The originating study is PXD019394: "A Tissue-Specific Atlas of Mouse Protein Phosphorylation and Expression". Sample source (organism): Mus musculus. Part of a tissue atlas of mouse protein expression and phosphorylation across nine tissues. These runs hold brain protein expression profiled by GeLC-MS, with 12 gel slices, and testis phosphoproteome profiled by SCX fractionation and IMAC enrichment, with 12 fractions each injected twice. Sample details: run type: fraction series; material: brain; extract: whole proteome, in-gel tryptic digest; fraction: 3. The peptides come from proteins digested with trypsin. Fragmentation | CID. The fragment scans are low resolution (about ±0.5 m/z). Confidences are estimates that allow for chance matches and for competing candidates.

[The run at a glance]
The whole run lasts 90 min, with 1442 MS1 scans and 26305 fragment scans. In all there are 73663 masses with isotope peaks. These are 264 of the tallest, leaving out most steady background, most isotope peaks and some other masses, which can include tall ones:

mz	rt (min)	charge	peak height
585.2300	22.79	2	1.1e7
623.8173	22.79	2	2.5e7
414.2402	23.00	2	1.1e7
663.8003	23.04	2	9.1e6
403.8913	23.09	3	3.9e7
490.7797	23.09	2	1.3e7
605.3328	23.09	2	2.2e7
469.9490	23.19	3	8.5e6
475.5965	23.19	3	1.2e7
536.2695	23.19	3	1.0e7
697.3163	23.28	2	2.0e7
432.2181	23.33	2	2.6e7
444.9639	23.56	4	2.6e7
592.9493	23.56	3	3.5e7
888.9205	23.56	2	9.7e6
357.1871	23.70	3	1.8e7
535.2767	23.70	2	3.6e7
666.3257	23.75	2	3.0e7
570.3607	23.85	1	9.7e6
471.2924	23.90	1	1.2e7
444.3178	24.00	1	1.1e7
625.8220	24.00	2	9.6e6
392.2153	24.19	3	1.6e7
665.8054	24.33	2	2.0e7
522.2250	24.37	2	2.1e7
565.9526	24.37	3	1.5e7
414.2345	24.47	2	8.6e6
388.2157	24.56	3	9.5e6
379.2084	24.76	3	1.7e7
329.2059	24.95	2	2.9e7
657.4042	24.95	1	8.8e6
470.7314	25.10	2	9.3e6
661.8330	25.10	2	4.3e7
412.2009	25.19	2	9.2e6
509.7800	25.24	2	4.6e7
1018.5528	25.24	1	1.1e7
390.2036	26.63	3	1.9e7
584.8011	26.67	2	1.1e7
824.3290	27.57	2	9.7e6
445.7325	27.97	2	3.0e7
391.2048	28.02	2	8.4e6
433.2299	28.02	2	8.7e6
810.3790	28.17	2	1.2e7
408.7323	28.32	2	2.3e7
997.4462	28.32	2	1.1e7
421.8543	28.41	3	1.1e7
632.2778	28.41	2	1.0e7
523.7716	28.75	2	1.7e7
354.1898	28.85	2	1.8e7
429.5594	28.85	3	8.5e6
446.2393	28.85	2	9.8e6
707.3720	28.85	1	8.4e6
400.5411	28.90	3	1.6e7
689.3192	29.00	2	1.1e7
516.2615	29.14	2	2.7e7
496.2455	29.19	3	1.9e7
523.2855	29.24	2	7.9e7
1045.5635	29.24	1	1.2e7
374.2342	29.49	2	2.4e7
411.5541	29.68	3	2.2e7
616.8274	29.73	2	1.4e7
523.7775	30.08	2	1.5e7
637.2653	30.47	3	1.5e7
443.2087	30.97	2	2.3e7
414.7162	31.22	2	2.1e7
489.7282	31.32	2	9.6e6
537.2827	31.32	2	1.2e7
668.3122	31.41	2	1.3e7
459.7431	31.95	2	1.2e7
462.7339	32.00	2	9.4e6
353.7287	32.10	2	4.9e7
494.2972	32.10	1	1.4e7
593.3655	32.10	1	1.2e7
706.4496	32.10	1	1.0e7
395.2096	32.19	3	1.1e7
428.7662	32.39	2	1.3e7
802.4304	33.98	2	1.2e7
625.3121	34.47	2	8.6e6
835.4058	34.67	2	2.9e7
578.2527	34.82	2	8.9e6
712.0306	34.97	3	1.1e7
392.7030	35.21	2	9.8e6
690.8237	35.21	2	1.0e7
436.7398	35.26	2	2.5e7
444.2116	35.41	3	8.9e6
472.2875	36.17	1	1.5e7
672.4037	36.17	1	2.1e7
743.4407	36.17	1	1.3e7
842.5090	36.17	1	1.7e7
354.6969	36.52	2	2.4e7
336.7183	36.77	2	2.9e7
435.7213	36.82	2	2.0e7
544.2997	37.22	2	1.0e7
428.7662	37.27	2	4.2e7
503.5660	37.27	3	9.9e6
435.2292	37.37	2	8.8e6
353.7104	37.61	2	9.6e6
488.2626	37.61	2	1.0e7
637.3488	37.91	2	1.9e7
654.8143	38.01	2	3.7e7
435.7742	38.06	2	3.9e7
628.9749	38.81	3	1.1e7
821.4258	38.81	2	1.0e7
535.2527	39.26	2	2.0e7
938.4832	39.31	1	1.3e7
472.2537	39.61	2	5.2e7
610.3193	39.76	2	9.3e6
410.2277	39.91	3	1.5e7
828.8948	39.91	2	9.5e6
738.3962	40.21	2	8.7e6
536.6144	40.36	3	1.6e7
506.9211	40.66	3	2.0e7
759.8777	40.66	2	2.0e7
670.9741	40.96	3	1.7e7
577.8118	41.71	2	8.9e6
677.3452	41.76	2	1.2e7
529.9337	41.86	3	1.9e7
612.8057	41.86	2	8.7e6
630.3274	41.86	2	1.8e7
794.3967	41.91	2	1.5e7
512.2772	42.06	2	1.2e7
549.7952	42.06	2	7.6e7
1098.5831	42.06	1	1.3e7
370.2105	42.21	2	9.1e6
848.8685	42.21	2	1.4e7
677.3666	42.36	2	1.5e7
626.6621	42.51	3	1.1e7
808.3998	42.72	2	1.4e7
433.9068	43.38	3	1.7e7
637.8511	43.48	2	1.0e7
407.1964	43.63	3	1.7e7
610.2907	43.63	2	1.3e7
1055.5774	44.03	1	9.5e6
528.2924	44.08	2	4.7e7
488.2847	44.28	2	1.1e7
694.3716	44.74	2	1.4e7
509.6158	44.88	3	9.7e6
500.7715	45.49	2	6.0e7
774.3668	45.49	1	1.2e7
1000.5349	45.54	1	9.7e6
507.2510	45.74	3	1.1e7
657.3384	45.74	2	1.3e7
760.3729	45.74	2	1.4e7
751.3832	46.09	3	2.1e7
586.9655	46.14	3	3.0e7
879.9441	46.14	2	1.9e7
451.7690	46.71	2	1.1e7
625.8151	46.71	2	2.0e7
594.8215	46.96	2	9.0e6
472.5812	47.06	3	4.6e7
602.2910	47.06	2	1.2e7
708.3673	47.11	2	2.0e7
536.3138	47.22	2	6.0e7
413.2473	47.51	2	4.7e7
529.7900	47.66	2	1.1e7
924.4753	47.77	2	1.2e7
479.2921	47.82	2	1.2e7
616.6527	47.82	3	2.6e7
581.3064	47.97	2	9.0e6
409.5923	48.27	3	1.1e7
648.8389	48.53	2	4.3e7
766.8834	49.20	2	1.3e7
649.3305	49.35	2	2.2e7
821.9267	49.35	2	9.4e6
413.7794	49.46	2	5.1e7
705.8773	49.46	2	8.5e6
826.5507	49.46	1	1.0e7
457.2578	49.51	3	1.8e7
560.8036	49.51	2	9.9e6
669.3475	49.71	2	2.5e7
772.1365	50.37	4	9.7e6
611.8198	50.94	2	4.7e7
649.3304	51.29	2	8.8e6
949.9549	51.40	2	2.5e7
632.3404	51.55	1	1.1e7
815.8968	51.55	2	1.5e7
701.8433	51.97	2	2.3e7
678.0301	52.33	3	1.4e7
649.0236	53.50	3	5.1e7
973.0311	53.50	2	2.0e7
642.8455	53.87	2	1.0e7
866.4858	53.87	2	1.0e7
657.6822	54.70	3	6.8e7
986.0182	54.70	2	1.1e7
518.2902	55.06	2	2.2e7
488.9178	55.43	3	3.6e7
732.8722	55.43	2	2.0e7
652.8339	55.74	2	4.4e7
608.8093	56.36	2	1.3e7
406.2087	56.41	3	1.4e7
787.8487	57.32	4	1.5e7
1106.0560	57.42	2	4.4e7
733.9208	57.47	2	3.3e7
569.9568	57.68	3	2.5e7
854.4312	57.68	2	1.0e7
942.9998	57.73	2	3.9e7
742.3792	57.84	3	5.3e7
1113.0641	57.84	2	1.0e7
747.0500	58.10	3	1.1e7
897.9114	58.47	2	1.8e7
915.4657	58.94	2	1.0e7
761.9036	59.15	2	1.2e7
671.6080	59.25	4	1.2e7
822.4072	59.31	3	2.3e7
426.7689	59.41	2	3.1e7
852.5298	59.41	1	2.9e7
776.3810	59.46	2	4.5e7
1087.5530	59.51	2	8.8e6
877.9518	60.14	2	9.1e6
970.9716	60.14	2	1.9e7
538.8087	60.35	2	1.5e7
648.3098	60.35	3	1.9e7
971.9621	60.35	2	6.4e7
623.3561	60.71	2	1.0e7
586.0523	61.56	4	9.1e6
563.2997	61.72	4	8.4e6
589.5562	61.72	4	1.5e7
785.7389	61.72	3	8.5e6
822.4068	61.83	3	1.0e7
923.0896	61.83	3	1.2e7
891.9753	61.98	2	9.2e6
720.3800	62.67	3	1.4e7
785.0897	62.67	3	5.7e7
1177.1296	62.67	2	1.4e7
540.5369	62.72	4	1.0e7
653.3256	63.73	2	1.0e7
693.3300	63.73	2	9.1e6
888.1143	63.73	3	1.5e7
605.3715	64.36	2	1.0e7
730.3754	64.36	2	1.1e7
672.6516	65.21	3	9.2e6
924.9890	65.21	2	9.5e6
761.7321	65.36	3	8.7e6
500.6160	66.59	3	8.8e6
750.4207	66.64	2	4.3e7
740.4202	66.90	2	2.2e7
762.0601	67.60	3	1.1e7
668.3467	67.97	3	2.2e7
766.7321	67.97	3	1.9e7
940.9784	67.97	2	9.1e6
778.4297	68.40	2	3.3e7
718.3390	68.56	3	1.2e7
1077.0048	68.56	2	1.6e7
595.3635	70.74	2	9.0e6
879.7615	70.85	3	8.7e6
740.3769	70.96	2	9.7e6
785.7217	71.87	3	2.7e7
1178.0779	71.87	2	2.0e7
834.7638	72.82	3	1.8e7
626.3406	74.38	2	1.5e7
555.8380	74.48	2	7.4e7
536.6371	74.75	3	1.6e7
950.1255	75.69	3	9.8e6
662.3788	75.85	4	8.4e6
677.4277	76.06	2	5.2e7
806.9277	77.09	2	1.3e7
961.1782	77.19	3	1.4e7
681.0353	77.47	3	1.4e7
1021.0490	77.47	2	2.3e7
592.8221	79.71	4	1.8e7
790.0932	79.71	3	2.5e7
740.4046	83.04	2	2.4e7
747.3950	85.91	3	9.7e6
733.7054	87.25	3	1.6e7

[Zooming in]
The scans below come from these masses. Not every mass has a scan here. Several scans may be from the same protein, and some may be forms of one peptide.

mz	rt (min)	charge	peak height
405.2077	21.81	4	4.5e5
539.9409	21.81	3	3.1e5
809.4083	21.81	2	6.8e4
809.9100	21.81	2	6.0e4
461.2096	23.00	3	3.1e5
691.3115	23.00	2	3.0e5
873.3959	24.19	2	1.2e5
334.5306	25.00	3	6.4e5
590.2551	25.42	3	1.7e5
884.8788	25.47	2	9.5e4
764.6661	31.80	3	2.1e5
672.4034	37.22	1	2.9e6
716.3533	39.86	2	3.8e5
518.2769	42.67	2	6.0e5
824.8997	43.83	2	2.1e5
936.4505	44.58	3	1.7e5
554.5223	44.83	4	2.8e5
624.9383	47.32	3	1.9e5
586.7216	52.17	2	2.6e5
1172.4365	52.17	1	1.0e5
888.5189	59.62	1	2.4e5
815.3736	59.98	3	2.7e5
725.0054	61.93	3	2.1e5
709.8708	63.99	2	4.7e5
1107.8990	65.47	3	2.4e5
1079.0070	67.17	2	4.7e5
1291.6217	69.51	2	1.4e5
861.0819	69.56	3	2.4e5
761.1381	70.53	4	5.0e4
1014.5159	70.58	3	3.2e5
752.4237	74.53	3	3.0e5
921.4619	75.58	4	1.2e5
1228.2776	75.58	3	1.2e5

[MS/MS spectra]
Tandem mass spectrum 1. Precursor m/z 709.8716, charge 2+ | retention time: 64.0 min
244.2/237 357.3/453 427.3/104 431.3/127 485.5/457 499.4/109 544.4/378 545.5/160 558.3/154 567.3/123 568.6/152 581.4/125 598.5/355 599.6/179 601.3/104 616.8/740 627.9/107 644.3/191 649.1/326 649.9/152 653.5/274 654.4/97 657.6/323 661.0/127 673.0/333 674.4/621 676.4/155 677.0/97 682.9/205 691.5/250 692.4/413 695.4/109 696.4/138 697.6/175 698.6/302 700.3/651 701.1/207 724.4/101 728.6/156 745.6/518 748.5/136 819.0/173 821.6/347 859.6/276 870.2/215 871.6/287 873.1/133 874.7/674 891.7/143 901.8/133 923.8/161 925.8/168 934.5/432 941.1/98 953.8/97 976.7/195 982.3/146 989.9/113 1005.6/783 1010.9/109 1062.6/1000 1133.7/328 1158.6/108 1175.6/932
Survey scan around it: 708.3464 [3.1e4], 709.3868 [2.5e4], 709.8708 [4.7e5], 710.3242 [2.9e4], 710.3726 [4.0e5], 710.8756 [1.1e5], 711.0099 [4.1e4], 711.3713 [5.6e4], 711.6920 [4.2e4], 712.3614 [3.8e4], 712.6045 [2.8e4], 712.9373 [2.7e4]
Marked peaks: y2 at 244.2, y3 at 357.3, y4 at 485.5, y5 at 598.5, y6 at 745.6, y7 at 874.7, y8 at 1005.6, y9 at 1133.7, y10++ at 616.8, b6 at 674.4, b7 at 821.6, b8 at 934.5, b9 at 1062.6, b10 at 1175.6, y5-NH3 at 581.4, y6-NH3 at 728.6, b10-NH3 at 1158.6, y5 isotope at 599.6
Shortlist:
- GEVQMEFIQLPK: 0.99
Protein: Microtubule-associated protein 2 (Map2, P20357)

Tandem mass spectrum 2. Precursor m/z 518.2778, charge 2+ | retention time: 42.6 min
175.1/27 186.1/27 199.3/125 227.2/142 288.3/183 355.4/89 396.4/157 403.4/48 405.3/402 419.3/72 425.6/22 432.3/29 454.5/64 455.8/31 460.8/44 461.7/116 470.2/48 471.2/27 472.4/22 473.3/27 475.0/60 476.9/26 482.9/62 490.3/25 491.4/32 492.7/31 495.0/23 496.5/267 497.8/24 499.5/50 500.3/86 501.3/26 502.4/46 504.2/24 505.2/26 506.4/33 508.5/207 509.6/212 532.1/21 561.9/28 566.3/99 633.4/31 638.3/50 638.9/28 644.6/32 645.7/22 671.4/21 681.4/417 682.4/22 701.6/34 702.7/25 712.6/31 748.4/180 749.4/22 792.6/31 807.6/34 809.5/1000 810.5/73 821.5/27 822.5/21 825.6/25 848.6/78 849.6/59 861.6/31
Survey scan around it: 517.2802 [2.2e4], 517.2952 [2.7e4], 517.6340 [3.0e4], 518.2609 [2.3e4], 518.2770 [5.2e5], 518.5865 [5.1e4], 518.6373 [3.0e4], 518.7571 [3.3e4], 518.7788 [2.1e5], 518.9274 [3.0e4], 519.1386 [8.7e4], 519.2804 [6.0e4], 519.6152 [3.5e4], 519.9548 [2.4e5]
Marked peaks: y1 at 175.1, y2 at 288.3, y3 at 403.4, y4 at 566.3, y5 at 681.4, y6 at 809.5, y6++ at 405.3, y7++ at 461.7, b2 at 227.2, b3 at 355.4, b5 at 633.4, b6 at 748.4, b7 at 861.6, y6-H2O++ at 396.4, a2 at 199.3, precursor-H2O++ at 509.6, y5 isotope at 682.4, b6 isotope at 749.4, y6 isotope at 810.5
Shortlist:
- LLQDYDLR: 0.99
Protein: Calmodulin-regulated spectrin-associated protein 2 (Camsap2, Q8C1B1)

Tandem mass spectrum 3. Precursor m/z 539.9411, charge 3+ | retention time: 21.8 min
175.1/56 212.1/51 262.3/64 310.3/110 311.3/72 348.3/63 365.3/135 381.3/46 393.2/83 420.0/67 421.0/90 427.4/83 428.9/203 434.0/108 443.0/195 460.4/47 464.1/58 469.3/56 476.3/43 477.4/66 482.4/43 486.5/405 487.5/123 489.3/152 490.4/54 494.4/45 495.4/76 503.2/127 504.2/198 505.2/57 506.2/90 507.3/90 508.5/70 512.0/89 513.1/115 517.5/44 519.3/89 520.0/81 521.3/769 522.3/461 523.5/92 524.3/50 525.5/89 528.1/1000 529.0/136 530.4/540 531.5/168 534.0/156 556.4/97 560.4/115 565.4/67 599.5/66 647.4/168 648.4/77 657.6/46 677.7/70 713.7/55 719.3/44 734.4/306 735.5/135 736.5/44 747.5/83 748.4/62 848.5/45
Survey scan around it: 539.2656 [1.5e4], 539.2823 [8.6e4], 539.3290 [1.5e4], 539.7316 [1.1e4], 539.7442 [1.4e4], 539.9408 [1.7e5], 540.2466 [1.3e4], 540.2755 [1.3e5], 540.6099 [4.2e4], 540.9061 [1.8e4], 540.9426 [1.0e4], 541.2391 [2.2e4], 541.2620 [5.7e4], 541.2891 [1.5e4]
Marked peaks: y1 at 175.1, y5 at 489.3, y6 at 560.4, y7 at 647.4, y8 at 734.4, y12++ at 599.5, y13++ at 677.7, b3 at 421.0, b6 at 747.5, b7++ at 443.0, b8++ at 486.5, b10++ at 565.4, y9-H2O++ at 427.4, b10-H2O++ at 556.4, a3 at 393.2, precursor-H2O+++ at 534.0, y5 isotope at 490.4, y7 isotope at 648.4, y8 isotope at 735.5
Shortlist:
- YTRPQTHSSASGGIR: 0.99
Protein: Calmodulin-regulated spectrin-associated protein 2 (Camsap2, Q8C1B1)

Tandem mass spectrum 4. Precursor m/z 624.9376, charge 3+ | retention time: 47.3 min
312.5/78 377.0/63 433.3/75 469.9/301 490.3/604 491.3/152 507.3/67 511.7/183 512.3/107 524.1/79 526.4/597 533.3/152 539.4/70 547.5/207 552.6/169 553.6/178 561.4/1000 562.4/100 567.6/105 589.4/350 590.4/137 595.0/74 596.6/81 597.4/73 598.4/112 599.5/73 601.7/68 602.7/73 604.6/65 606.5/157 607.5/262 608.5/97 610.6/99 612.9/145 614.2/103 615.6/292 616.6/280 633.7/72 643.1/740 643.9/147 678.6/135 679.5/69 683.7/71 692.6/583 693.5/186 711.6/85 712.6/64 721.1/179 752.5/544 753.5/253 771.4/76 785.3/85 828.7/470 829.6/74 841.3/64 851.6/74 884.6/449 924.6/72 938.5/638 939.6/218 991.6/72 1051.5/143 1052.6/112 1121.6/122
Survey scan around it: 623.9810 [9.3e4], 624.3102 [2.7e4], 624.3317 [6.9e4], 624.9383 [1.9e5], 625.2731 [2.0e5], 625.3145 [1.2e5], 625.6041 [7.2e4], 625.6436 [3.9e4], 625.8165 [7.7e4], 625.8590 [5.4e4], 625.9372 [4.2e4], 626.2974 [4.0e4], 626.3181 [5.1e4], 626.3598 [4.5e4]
Marked peaks: y3 at 433.3, y4 at 490.3, y5 at 589.4, y6 at 752.5, y6++ at 377.0, y7 at 851.6, b8++ at 511.7, b9 at 1121.6, b9++ at 561.4, b10++ at 643.1, b11++ at 692.6, b12++ at 721.1, b13++ at 785.3, b9-H2O++ at 552.6, y4 isotope at 491.3, y5 isotope at 590.4, y6 isotope at 753.5
Shortlist:
- N(deam)GC(cam)RPFC(cam)EVYVGEER: 0.80
- NGC(cam)R(cit)PFC(cam)EVYVGEER: 0.10
Localization is not certain.
Protein: Cyclin-G-associated kinase (Gak, Q99KY4)

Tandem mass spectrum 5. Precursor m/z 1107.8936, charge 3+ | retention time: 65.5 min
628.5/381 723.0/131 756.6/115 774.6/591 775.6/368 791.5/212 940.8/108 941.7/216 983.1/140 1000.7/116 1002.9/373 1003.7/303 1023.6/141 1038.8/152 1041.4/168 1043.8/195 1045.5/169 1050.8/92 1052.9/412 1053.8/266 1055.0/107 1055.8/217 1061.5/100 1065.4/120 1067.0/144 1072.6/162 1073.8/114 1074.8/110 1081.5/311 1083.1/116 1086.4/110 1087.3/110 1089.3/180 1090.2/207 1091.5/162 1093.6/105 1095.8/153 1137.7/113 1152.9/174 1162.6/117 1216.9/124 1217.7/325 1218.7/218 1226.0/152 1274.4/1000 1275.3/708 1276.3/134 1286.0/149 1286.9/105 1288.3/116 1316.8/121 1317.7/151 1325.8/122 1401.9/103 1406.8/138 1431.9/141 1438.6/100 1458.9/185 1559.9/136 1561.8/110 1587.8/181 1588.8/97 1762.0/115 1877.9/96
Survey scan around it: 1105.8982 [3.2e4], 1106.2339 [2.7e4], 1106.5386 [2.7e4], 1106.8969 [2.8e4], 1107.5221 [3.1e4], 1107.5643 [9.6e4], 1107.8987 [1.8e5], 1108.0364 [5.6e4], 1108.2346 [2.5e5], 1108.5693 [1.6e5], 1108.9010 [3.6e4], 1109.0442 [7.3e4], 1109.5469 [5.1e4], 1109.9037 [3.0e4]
Marked peaks: y8 at 774.6, y12 at 1217.7, y13 at 1316.8, b9 at 941.7, b10 at 1038.8, b11 at 1137.7, b13 at 1431.9, b19++ at 1052.9, b21++ at 1152.9, b22++ at 1216.9, b23++ at 1274.4, b26++ at 1401.9, b30++ at 1587.8, b19-H2O++ at 1043.8, y14++ or y20-H2O+++ at 723.0, y28+++ or b18++ at 1002.9, y15 or b14 at 1559.9, y17 or b16 at 1762.0, y8 isotope at 775.6, y12 isotope at 1218.7
Shortlist:
- VSEGPRPFAPVFFQSDDKVSLQDPSALATSK as its M+1 isotope: 0.70
- VSEGPRPFAPVFFQ(deam)SDDKVSLQDPSALATSK: 0.10
- VSEGPRPFAPVFFQSDDKVSLQ(deam)DPSALATSK: 0.05
Protein: Microtubule-associated protein 2 (Map2, P20357)

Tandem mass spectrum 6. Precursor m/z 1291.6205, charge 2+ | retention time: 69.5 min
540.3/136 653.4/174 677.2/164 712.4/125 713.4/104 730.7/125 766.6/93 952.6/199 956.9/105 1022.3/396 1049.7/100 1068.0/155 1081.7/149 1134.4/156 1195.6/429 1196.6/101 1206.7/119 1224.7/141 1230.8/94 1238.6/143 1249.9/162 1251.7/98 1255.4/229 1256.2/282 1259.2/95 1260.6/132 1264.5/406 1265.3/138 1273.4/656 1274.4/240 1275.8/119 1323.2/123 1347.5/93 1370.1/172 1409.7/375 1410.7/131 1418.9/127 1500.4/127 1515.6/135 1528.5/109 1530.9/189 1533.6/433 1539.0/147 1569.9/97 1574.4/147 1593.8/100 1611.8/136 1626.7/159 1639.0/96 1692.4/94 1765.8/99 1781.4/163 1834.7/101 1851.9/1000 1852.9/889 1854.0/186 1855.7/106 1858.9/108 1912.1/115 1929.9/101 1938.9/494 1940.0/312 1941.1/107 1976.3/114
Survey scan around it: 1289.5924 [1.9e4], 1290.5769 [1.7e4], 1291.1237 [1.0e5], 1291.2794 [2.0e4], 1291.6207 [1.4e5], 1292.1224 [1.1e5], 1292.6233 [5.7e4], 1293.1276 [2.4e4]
Marked peaks: y4 at 540.3, y5 at 653.4, y6 at 766.6, y8 at 952.6, y9 at 1081.7, y10 at 1195.6, y12 at 1409.7, y16 at 1851.9, y17 at 1938.9, b11 at 1273.4, b6-H2O at 712.4, b14-H2O at 1611.8, y10 isotope at 1196.6, b11 isotope at 1274.4, y12 isotope at 1410.7, y16 isotope at 1852.9, y17 isotope at 1940.0
Shortlist:
- QWNLTSPSEETLNEGEILEYTK as its M+1 isotope: 0.98
Protein: Calmodulin-regulated spectrin-associated protein 2 (Camsap2, Q8C1B1)

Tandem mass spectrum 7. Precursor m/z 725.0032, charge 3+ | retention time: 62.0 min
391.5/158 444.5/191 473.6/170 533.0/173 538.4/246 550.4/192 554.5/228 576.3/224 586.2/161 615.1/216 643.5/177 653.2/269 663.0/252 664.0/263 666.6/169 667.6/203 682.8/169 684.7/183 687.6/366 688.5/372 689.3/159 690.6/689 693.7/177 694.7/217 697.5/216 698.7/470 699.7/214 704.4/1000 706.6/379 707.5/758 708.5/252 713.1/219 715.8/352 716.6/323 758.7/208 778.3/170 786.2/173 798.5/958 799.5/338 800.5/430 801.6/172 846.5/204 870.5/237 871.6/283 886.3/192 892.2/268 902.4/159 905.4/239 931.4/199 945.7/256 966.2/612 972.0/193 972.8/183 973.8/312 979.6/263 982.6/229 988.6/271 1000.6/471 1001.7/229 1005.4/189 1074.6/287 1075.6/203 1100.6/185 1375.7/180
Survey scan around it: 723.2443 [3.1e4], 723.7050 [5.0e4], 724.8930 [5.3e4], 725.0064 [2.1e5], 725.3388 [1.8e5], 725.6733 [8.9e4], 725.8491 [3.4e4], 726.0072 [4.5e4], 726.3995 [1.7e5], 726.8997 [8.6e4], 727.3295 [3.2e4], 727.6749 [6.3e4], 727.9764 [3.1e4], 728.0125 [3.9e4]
Marked peaks: y3 at 391.5, y4 at 554.5, y6 at 798.5, y7 at 945.7, y7++ at 473.6, y8 at 1074.6, y16++ at 902.4, y18++ at 966.2, b9 at 800.5, b10 at 871.6, b11 at 1000.6, b12++ at 550.4, b13++ at 615.1, b14 at 1375.7, b14++ at 688.5, b17++ at 892.2, b11-H2O at 982.6, y11++ or b8 at 687.6, y6 isotope at 799.5, b9 isotope at 801.6, b11 isotope at 1001.7, y8 isotope at 1075.6
Shortlist:
- LEGAGSATIAEVEM(ox)PFYEDK: 0.99
Protein: Microtubule-associated protein 2 (Map2, P20357)

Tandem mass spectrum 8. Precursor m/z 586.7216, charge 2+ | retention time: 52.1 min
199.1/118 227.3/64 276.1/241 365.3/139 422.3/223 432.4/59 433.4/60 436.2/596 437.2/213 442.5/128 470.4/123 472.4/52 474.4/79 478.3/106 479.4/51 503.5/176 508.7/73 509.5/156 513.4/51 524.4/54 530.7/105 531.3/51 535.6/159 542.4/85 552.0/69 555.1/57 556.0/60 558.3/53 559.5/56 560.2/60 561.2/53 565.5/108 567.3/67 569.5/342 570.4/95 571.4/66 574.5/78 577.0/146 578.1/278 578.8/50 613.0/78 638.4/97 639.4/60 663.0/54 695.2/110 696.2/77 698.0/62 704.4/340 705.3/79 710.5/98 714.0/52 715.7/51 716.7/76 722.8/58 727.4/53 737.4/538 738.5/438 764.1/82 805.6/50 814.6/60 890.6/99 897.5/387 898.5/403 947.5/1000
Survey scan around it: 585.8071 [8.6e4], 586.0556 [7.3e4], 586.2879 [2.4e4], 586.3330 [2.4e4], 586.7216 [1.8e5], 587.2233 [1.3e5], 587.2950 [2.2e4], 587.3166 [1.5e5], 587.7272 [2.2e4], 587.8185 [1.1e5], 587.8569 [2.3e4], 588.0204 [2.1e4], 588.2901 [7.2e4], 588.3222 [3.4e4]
Marked peaks: y2 at 276.1, y3 at 436.2, y5 at 695.2, b3 at 365.3, b4 at 478.3, b5 at 638.4, b6 at 737.4, b7 at 897.5, precursor-H2O++ at 578.1, y3 isotope at 437.2
Shortlist:
- FC(cam)GLC(cam)VC(cam)PC(cam): 0.98
Protein: Synaptosomal-associated protein 25 (Snap25, P60879)

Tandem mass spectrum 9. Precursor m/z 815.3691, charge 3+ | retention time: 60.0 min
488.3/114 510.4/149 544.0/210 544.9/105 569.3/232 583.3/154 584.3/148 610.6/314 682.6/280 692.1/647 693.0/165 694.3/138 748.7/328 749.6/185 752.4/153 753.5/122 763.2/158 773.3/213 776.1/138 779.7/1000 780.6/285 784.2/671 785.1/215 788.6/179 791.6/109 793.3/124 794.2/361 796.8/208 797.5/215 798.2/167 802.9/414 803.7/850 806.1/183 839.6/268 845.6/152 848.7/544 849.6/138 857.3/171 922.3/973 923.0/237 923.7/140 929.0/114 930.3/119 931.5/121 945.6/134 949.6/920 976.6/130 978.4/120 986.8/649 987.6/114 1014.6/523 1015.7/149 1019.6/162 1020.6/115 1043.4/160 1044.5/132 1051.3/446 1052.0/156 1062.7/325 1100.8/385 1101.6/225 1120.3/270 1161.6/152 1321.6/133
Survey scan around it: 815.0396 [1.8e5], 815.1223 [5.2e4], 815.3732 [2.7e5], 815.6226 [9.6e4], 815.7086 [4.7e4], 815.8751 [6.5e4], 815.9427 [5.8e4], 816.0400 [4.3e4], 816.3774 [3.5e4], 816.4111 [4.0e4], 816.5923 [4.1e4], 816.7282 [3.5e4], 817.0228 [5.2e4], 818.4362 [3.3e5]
Marked peaks: y6 at 752.4, y7 at 839.6, y8 at 976.6, y10++ at 610.6, y11++ at 692.1, y12++ at 748.7, y13++ at 784.2, y14++ at 848.7, y15++ at 922.3, y16++ at 986.8, y17++ at 1051.3, y18++ at 1100.8, b13++ at 803.7, b5-H2O at 583.3, b8-H2O at 930.3, b9-H2O at 1043.4, b9-H2O isotope at 1044.5
Shortlist:
- QDVEEFEALYDQ(deam)HSSEYVVR: 0.60
- QDVEEFEALYDQHSSEYVVR as its M+1 isotope: 0.30
Either deamidation, or the instrument picked a heavier isotope.
Protein: E3 ubiquitin-protein ligase TTC3 (Ttc3, O88196)

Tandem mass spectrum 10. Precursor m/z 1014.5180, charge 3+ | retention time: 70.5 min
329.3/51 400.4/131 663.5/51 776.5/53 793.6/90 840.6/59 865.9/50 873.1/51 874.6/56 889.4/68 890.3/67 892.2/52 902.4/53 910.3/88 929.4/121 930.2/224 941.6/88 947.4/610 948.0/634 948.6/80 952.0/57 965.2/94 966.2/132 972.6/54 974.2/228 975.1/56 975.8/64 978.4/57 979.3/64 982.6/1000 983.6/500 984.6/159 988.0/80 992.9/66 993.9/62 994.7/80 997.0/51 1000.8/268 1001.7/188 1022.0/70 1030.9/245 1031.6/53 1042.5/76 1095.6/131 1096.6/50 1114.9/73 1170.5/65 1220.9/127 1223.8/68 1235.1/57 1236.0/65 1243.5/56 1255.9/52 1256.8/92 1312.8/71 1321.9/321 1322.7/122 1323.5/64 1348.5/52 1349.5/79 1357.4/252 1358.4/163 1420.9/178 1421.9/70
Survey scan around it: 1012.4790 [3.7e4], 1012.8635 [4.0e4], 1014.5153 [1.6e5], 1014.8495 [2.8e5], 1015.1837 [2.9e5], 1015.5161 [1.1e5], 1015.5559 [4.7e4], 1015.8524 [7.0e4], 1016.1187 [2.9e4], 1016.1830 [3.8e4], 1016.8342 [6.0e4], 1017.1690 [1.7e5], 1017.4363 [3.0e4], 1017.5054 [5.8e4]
Marked peaks: y3 at 329.3, y4 at 400.4, y10 at 982.6, y11 at 1095.6, y12 at 1223.8, y18++ at 952.0, y19++ at 1000.8, y27+++ at 947.4, b9 at 929.4, b10 at 1042.5, b17++ at 910.3, b18++ at 974.2, b19++ at 1030.9, b25++ at 1321.9, b26++ at 1357.4, b18-H2O++ at 965.2, y10 isotope at 983.6, y11 isotope at 1096.6
Shortlist:
- TTPEGSELNIPHVVSWAQIPEEAGVAPGR: 0.90
Protein: Calmodulin-regulated spectrin-associated protein 2 (Camsap2, Q8C1B1)

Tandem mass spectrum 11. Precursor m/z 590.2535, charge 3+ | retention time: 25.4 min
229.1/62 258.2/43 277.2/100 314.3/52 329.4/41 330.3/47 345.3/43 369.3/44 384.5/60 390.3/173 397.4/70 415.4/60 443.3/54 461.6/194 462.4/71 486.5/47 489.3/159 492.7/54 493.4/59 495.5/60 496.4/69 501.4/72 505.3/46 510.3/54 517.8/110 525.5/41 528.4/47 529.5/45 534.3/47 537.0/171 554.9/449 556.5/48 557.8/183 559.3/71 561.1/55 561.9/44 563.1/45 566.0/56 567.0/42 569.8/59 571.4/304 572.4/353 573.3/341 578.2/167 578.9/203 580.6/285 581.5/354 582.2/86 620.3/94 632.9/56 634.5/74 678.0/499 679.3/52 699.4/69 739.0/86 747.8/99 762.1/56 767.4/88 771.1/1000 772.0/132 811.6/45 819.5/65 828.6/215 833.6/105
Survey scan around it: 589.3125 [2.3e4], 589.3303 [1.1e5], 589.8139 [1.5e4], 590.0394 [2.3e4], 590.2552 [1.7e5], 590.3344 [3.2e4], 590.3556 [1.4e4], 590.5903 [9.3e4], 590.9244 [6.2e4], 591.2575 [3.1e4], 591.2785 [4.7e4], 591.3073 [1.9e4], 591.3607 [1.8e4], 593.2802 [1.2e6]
Marked peaks: y3 at 390.3, y4 at 505.3, y5 at 620.3, y6 at 767.4, y10++ at 634.5, y11++ at 678.0, y13++ at 771.1, y14++ at 828.6, b2 at 229.1, b4 at 415.4, b11++ at 632.9, b13++ at 747.8, b13-H2O++ at 739.0
Shortlist:
- LDGESDKEQFDDDQK: 0.99
Protein: Calmodulin-regulated spectrin-associated protein 2 (Camsap2, Q8C1B1)

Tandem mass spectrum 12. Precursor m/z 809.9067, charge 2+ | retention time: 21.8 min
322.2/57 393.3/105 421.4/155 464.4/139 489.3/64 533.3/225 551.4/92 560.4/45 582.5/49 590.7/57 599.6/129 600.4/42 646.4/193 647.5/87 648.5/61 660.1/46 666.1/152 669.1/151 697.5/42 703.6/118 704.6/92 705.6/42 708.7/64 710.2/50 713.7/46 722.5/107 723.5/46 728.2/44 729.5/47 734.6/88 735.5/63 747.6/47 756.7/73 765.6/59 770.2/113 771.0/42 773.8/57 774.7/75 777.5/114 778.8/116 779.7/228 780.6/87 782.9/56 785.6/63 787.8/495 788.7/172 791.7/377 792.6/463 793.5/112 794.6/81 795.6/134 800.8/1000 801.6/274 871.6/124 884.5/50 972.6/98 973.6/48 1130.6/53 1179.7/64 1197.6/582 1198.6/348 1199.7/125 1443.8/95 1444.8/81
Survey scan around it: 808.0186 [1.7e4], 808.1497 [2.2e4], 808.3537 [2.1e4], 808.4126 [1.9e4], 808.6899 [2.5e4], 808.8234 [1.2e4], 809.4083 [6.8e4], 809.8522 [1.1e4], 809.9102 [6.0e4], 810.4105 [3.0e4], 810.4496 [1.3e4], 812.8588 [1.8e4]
Marked peaks: y5 at 489.3, y6 at 560.4, y8 at 734.6, y9 at 871.6, y10 at 972.6, y12 at 1197.6, y12++ at 599.6, y14++ at 728.2, b3 at 421.4, b5 at 646.4, b6 at 747.6, b7 at 884.5, b13++ at 666.1, b14 at 1443.8, b14++ at 722.5, y12-H2O at 1179.7, b6-H2O at 729.5, a3 at 393.3, precursor-H2O++ at 800.8, y10 isotope at 973.6, y12 isotope at 1198.6, b14 isotope at 1444.8
Shortlist:
- YTRPQTHSSASGGIR as its M+1 isotope: 0.99
Protein: Calmodulin-regulated spectrin-associated protein 2 (Camsap2, Q8C1B1)

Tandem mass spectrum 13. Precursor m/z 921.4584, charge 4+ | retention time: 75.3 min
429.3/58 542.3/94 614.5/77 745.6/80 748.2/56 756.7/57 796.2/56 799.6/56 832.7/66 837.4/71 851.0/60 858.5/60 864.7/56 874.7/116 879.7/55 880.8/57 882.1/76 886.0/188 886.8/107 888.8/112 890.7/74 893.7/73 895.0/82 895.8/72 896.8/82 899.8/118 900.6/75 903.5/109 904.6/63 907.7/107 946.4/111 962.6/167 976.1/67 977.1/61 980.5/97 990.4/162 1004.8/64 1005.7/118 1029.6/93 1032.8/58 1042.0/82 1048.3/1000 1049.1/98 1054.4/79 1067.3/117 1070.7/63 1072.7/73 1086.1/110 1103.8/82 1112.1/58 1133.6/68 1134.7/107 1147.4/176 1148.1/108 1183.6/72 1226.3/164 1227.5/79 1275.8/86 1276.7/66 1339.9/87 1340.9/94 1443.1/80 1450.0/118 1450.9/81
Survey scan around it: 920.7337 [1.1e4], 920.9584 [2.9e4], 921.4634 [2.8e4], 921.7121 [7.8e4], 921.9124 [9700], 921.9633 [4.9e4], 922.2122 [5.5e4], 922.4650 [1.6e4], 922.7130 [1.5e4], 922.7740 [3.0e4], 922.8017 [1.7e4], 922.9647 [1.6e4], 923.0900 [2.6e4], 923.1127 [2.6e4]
Compared with scan 1, the neutral mass is about 2264.08 Da heavier. The peaks in common include that scan's y6, y7 and y8.
Marked peaks: y6 at 745.6, y7 at 874.7, y8 at 1005.7, y17++ at 990.4, y26++ at 1443.1, y26+++ at 962.6, y28+++ at 1048.3, b4 at 429.3, b5 at 542.3, b7 at 799.6, b19++ at 1004.8, b23++ at 1226.3, b24++ at 1275.8, b25++ at 1339.9, b10-H2O at 1072.7, b17++ or b8 at 896.8
Shortlist:
- LSVEIPC(cam)PPPVSEADLSTDEKGEVQMEFIQLPK: 0.90
Protein: Microtubule-associated protein 2 (Map2, P20357)

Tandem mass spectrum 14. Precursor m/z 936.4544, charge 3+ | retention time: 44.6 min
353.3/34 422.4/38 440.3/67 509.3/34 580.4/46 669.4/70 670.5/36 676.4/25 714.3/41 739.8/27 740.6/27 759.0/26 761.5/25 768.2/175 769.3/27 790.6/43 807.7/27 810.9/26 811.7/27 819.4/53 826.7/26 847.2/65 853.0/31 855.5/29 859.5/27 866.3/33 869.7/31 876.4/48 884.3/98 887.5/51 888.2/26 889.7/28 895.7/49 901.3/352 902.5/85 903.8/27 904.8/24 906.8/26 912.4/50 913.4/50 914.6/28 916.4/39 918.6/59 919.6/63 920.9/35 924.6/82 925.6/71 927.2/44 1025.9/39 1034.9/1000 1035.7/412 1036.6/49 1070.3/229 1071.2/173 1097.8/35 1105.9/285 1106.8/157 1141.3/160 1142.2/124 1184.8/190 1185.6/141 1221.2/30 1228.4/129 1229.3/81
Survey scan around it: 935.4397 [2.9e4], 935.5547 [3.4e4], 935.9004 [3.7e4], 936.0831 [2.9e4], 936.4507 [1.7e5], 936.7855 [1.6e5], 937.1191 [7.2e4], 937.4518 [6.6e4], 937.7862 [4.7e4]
Marked peaks: y8 at 859.5, y14++ at 768.2, y19++ at 1034.9, y20++ at 1070.3, y21++ at 1105.9, y22++ at 1141.3, y23++ at 1184.8, y24++ at 1228.4, b4 at 353.3, b5 at 440.3, b8 at 669.4, b9 at 740.6, b17++ at 807.7, b19++ at 906.8, b6-H2O at 509.3, b8 isotope at 670.5
Shortlist:
- (pyro)-QAGLSSAAAPFSSDSPRPTHPSPQSSTR: 0.90
Protein: Calmodulin-regulated spectrin-associated protein 2 (Camsap2, Q8C1B1)

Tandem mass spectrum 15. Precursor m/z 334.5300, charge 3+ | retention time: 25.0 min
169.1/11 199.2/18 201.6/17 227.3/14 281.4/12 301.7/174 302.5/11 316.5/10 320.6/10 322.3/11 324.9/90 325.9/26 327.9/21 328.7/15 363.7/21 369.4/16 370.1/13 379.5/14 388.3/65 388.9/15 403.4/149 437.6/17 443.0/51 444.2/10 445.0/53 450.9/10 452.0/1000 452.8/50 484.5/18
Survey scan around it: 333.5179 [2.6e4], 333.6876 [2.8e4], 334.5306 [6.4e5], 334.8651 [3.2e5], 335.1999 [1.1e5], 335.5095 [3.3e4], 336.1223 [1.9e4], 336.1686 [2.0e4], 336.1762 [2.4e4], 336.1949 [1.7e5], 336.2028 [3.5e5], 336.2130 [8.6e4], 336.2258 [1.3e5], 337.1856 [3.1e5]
Marked peaks: y7++ at 403.4, y8++ at 452.0, y8+++ at 301.7, y8-H2O++ at 443.0
Shortlist:
- VPSFAQKPK: 0.80
Protein: Cyclin-G-associated kinase (Gak, Q99KY4), if the peptide is right

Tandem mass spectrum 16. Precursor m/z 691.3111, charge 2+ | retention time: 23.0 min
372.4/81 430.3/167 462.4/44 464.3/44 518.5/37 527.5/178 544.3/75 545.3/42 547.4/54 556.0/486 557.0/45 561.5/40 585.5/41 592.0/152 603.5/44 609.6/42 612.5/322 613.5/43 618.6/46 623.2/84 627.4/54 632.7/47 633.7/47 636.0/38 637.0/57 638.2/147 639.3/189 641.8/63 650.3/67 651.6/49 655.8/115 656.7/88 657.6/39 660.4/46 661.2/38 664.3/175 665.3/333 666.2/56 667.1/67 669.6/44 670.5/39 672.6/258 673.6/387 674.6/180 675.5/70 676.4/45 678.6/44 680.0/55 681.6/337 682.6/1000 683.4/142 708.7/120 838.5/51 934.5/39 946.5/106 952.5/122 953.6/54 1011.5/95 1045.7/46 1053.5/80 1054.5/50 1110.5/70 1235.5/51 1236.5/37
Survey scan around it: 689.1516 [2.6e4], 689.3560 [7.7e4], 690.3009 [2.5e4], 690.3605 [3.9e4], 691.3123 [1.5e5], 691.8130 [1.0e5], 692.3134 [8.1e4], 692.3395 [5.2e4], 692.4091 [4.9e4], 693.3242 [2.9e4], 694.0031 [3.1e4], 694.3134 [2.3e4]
Marked peaks: y4 at 430.3, y5 at 544.3, y6 at 681.6, y9 at 1053.5, y9++ at 527.5, y10 at 1110.5, y10++ at 556.0, y11++ at 612.5, b8 at 838.5, b9 at 952.5, b12 at 1235.5, b9-H2O at 934.5, precursor-H2O++ at 682.6, b9 isotope at 953.6, y9 isotope at 1054.5, b12 isotope at 1236.5
Shortlist:
- GTLGPC(cam)DHNPGEK: 0.99
Protein: Calmodulin-regulated spectrin-associated protein 2 (Camsap2, Q8C1B1)

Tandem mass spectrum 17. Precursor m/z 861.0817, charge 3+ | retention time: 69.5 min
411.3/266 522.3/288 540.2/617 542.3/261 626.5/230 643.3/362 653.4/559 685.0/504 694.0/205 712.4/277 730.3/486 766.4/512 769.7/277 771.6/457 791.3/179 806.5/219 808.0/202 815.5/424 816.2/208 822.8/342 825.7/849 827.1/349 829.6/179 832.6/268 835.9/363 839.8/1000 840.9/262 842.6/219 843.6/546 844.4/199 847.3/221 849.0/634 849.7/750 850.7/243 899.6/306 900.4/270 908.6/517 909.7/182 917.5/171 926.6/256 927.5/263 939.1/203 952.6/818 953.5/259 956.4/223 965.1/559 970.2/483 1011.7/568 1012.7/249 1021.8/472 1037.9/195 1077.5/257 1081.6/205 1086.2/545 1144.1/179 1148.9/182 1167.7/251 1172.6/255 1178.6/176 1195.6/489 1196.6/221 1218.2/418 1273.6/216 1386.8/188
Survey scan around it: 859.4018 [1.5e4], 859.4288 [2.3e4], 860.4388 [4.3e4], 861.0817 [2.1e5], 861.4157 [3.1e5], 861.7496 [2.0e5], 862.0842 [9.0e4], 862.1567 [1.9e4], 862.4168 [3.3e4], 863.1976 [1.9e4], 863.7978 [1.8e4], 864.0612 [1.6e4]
Marked peaks: y4 at 540.2, y5 at 653.4, y6 at 766.4, y8 at 952.6, y9 at 1081.6, y10 at 1195.6, y13++ at 769.7, y16++ at 926.6, y17++ at 970.2, b4 at 542.3, b5 at 643.3, b6 at 730.3, b10 at 1172.6, b11 at 1273.6, b12 at 1386.8, b12++ at 694.0, b14++ at 815.5, b16++ at 908.6, b17++ at 965.1, b18++ at 1021.8, b19++ at 1086.2, b20++ at 1167.7, b21++ at 1218.2, y10-NH3 at 1178.6, y16-H2O++ at 917.5, b12-H2O++ at 685.0, b14-H2O++ at 806.5, b16-H2O++ at 899.6, y4-H2O or b9++ at 522.3, y8 isotope at 953.5, y10 isotope at 1196.6
Shortlist:
- QWNLTSPSEETLNEGEILEYTK: 0.99
Protein: Calmodulin-regulated spectrin-associated protein 2 (Camsap2, Q8C1B1)

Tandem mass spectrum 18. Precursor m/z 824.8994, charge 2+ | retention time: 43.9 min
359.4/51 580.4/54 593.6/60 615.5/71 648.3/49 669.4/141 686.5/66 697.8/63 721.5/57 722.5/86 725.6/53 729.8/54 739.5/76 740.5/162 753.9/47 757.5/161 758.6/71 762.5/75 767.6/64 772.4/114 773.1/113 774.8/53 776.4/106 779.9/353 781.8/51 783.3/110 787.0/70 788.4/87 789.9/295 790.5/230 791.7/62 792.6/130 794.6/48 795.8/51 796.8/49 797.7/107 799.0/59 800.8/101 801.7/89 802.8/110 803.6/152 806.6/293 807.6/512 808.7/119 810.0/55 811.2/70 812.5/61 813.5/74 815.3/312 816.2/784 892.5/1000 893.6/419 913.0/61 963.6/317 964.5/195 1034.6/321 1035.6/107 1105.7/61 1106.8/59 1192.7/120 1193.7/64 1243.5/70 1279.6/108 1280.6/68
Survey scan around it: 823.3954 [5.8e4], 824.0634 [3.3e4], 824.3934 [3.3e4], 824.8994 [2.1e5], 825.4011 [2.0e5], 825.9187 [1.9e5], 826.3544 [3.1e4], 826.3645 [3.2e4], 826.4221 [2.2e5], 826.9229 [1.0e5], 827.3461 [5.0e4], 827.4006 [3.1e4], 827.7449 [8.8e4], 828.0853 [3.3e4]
Marked peaks: y3 at 359.4, y6 at 648.3, y8 at 892.5, y9 at 963.6, y10 at 1034.6, y11 at 1105.7, y12 at 1192.7, y13 at 1279.6, y15++ at 725.6, b7 at 615.5, b8 at 686.5, b9 at 757.5, b8-NH3 at 669.4, b9-H2O at 739.5, b9-NH3 at 740.5, precursor-H2O++ at 816.2, b9 isotope at 758.6, y8 isotope at 893.6, y9 isotope at 964.5, y10 isotope at 1035.6, y12 isotope at 1193.7, y13 isotope at 1280.6
Shortlist:
- QAGLSSAAAPFSSDSPR: 0.99
Protein: Calmodulin-regulated spectrin-associated protein 2 (Camsap2, Q8C1B1)

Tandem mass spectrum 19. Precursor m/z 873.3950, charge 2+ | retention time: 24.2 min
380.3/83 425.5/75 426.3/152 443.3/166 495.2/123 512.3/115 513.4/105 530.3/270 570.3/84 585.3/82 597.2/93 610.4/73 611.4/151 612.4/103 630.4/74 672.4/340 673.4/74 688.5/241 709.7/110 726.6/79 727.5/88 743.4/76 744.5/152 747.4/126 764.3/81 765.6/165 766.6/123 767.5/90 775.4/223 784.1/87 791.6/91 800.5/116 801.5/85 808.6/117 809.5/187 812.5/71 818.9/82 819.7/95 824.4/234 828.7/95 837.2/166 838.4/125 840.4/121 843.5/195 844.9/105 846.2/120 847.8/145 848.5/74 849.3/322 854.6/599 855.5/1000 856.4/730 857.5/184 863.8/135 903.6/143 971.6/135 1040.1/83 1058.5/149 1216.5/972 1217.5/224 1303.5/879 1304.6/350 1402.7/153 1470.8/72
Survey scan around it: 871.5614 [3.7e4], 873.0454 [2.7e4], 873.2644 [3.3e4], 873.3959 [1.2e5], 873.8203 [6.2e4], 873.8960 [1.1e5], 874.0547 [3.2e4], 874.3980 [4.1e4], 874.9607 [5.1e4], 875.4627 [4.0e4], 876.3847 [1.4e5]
Marked peaks: y6 at 688.5, y7 at 775.4, y11 at 1216.5, y12 at 1303.5, y13 at 1402.7, y15++ at 809.5, y16++ at 844.9, b5 at 443.3, b6 at 530.3, b9 at 843.5, b10 at 971.6, b11 at 1058.5, b15 at 1470.8, b5-H2O at 425.5, b5-NH3 at 426.3, b6-H2O at 512.3, b7-NH3 at 610.4, y11 isotope at 1217.5, y12 isotope at 1304.6
Shortlist:
- GASQVSPSEQSPEADEK: 0.99
Protein: E3 ubiquitin-protein ligase TTC3 (Ttc3, O88196)

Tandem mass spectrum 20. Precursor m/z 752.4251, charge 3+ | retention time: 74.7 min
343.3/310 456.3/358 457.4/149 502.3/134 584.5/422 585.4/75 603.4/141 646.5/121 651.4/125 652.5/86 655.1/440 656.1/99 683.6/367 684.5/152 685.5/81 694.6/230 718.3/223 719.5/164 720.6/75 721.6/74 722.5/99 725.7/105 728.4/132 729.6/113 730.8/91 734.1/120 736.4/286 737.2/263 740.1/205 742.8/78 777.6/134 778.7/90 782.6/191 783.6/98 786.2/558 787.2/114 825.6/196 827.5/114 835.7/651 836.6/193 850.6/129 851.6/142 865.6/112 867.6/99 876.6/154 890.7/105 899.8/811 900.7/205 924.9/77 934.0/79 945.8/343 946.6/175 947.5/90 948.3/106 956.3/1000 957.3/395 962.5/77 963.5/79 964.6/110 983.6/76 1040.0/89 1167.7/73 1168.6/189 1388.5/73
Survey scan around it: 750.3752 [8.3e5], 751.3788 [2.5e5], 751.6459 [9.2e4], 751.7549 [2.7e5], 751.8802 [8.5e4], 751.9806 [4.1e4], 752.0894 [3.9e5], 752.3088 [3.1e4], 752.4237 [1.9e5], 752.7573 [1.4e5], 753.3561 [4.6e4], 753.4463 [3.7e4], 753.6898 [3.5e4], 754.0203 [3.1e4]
Marked peaks: y5 at 603.4, y8 at 945.8, y13++ at 736.4, b3 at 343.3, b4 at 456.3, b14++ at 777.6, b17++ or y17-H2O++ at 948.3, b4 isotope at 457.4, y8 isotope at 946.6
Shortlist:
- KTILSNQTVDIPENVEITLK: 0.25
Protein: Large ribosomal subunit protein uL6 (Rpl9, P51410), if the peptide is right

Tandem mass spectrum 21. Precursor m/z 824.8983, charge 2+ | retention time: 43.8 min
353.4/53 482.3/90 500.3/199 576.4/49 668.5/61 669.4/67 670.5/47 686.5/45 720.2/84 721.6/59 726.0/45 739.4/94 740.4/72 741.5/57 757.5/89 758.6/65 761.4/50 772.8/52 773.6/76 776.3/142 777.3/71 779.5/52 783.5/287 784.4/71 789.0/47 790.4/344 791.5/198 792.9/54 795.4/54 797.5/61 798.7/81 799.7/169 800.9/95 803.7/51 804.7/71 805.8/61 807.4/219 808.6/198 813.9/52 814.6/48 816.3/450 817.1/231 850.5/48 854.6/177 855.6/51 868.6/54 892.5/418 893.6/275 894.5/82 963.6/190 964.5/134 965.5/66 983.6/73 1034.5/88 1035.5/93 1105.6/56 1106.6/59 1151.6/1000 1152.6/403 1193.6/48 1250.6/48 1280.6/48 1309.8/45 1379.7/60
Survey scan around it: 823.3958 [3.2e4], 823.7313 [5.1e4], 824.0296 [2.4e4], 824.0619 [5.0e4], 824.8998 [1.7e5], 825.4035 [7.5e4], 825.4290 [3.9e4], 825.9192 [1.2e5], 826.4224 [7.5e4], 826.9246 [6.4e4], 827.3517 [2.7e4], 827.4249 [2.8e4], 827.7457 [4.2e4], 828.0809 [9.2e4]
The same precursor as scan 18 and at about the same time. Shared peaks include that scan's b8, b9, y8, y9, y10 and y11.
Marked peaks: y7 at 795.4, y8 at 892.5, y9 at 963.6, y9++ at 482.3, y10 at 1034.5, y11 at 1105.6, b8 at 686.5, b9 at 757.5, b10 at 854.6, b4-NH3 at 353.4, b8-H2O at 668.5, b8-NH3 at 669.4, b9-H2O at 739.4, b11-H2O at 983.6, precursor-H2O++ at 816.3, b10 isotope at 855.6, y8 isotope at 893.6, y9 isotope at 964.5
Shortlist:
- QAGLSSAAAPFSSDSPR: 0.90
Protein: Calmodulin-regulated spectrin-associated protein 2 (Camsap2, Q8C1B1)

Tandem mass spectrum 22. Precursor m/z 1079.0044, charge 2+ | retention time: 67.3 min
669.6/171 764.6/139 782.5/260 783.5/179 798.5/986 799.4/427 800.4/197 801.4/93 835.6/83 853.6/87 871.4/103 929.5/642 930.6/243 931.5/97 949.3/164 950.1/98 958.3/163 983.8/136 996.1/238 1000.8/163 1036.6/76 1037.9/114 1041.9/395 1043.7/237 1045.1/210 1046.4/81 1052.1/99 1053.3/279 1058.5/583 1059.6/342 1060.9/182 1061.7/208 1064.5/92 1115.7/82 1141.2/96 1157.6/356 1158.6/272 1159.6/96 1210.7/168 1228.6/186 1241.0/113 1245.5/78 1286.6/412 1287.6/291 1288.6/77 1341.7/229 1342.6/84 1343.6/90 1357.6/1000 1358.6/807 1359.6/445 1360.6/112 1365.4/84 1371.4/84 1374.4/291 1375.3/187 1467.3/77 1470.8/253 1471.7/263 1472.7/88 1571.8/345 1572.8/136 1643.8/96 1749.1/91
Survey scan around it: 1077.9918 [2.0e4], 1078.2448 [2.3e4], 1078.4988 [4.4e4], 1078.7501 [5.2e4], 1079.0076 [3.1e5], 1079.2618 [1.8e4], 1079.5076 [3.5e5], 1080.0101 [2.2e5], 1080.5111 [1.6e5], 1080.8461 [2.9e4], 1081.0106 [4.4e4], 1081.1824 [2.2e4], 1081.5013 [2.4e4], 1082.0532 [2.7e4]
Against scan 7, this peptide measures about 15.99 Da lighter. Shared peaks include that scan's b9, b10 and y6. Shifted by that mass, divided by the ion's charge: scan 7's y7 to 929.5, y8 to 1058.5, y18++ to 958.3.
Marked peaks: y6 at 798.5, y7 at 929.5, y8 at 1058.5, y9 at 1157.6, y10 at 1286.6, y11 at 1357.6, y12 at 1470.8, y13 at 1571.8, y18++ at 958.3, b9 at 800.4, b10 at 871.4, b13 at 1228.6, b9-H2O at 782.5, b10-H2O at 853.6, b13-H2O at 1210.7, b14-H2O at 1341.7, y6 isotope at 799.4, b9 isotope at 801.4, y7 isotope at 930.6, y8 isotope at 1059.6, y9 isotope at 1158.6, y10 isotope at 1287.6, b14-H2O isotope at 1342.6, y11 isotope at 1358.6, y12 isotope at 1471.7, y13 isotope at 1572.8
Shortlist:
- LEGAGSATIAEVEMPFYEDK: 0.90
Protein: Microtubule-associated protein 2 (Map2, P20357)

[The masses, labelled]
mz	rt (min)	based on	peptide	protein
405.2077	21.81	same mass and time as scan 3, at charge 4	YTRPQTHSSASGGIR	Camsap2
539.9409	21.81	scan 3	YTRPQTHSSASGGIR	Camsap2
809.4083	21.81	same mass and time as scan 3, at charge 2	YTRPQTHSSASGGIR	Camsap2
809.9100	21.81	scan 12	YTRPQTHSSASGGIR as its M+1 isotope	Camsap2
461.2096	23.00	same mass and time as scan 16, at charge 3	GTLGPC(cam)DHNPGEK	Camsap2
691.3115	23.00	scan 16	GTLGPC(cam)DHNPGEK	Camsap2
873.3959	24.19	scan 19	GASQVSPSEQSPEADEK	Ttc3
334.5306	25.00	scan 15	VPSFAQKPK (uncertain)	Gak, if the peptide is right
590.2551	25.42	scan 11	LDGESDKEQFDDDQK	Camsap2
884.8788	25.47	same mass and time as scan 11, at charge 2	LDGESDKEQFDDDQK	Camsap2
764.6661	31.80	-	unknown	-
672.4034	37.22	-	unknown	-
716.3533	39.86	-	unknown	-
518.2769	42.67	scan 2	LLQDYDLR	Camsap2
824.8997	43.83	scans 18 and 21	QAGLSSAAAPFSSDSPR	Camsap2
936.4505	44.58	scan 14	(pyro)-QAGLSSAAAPFSSDSPRPTHPSPQSSTR	Camsap2
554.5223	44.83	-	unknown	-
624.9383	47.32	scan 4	N(deam)GC(cam)RPFC(cam)EVYVGEER (site uncertain)	Gak
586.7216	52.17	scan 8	FC(cam)GLC(cam)VC(cam)PC(cam)	Snap25
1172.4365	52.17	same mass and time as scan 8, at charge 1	FC(cam)GLC(cam)VC(cam)PC(cam)	Snap25
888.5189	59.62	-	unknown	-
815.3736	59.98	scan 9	QDVEEFEALYDQ(deam)HSSEYVVR (uncertain)	Ttc3
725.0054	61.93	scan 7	LEGAGSATIAEVEM(ox)PFYEDK	Map2
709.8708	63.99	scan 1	GEVQMEFIQLPK	Map2
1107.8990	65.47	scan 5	VSEGPRPFAPVFFQSDDKVSLQDPSALATSK as its M+1 isotope (modification uncertain)	Map2
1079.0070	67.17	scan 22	LEGAGSATIAEVEMPFYEDK	Map2
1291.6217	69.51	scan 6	QWNLTSPSEETLNEGEILEYTK as its M+1 isotope	Camsap2
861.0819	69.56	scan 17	QWNLTSPSEETLNEGEILEYTK	Camsap2
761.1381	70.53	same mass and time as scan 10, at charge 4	TTPEGSELNIPHVVSWAQIPEEAGVAPGR	Camsap2
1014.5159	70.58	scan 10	TTPEGSELNIPHVVSWAQIPEEAGVAPGR	Camsap2
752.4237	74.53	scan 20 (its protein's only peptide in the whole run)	KTILSNQTVDIPENVEITLK (only a guess)	Rpl9, if the peptide is right (rests on one peptide)
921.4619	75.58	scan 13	LSVEIPC(cam)PPPVSEADLSTDEKGEVQMEFIQLPK	Map2
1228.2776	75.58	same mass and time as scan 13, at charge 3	LSVEIPC(cam)PPPVSEADLSTDEKGEVQMEFIQLPK	Map2

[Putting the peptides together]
- Scans 1, 5, 7, 13 and 22: 4 peptides of Microtubule-associated protein 2 (Map2, P20357). These scans cover residues 332-362, 545-564 and 1175-1207 of its 1828 residues.
- Scans 2, 3, 6, 10, 11, 12, 14, 16, 17, 18 and 21: 8 peptides of Calmodulin-regulated spectrin-associated protein 2 (Camsap2, Q8C1B1). These scans cover residues 373-387, 631-638, 697-725, 846-867, 922-949, 1031-1043 and 1116-1130 of its 1461 residues.
- Scans 9 and 19: 2 peptides of E3 ubiquitin-protein ligase TTC3 (Ttc3, O88196). These scans cover residues 1074-1093 and 1789-1805 of its 1979 residues.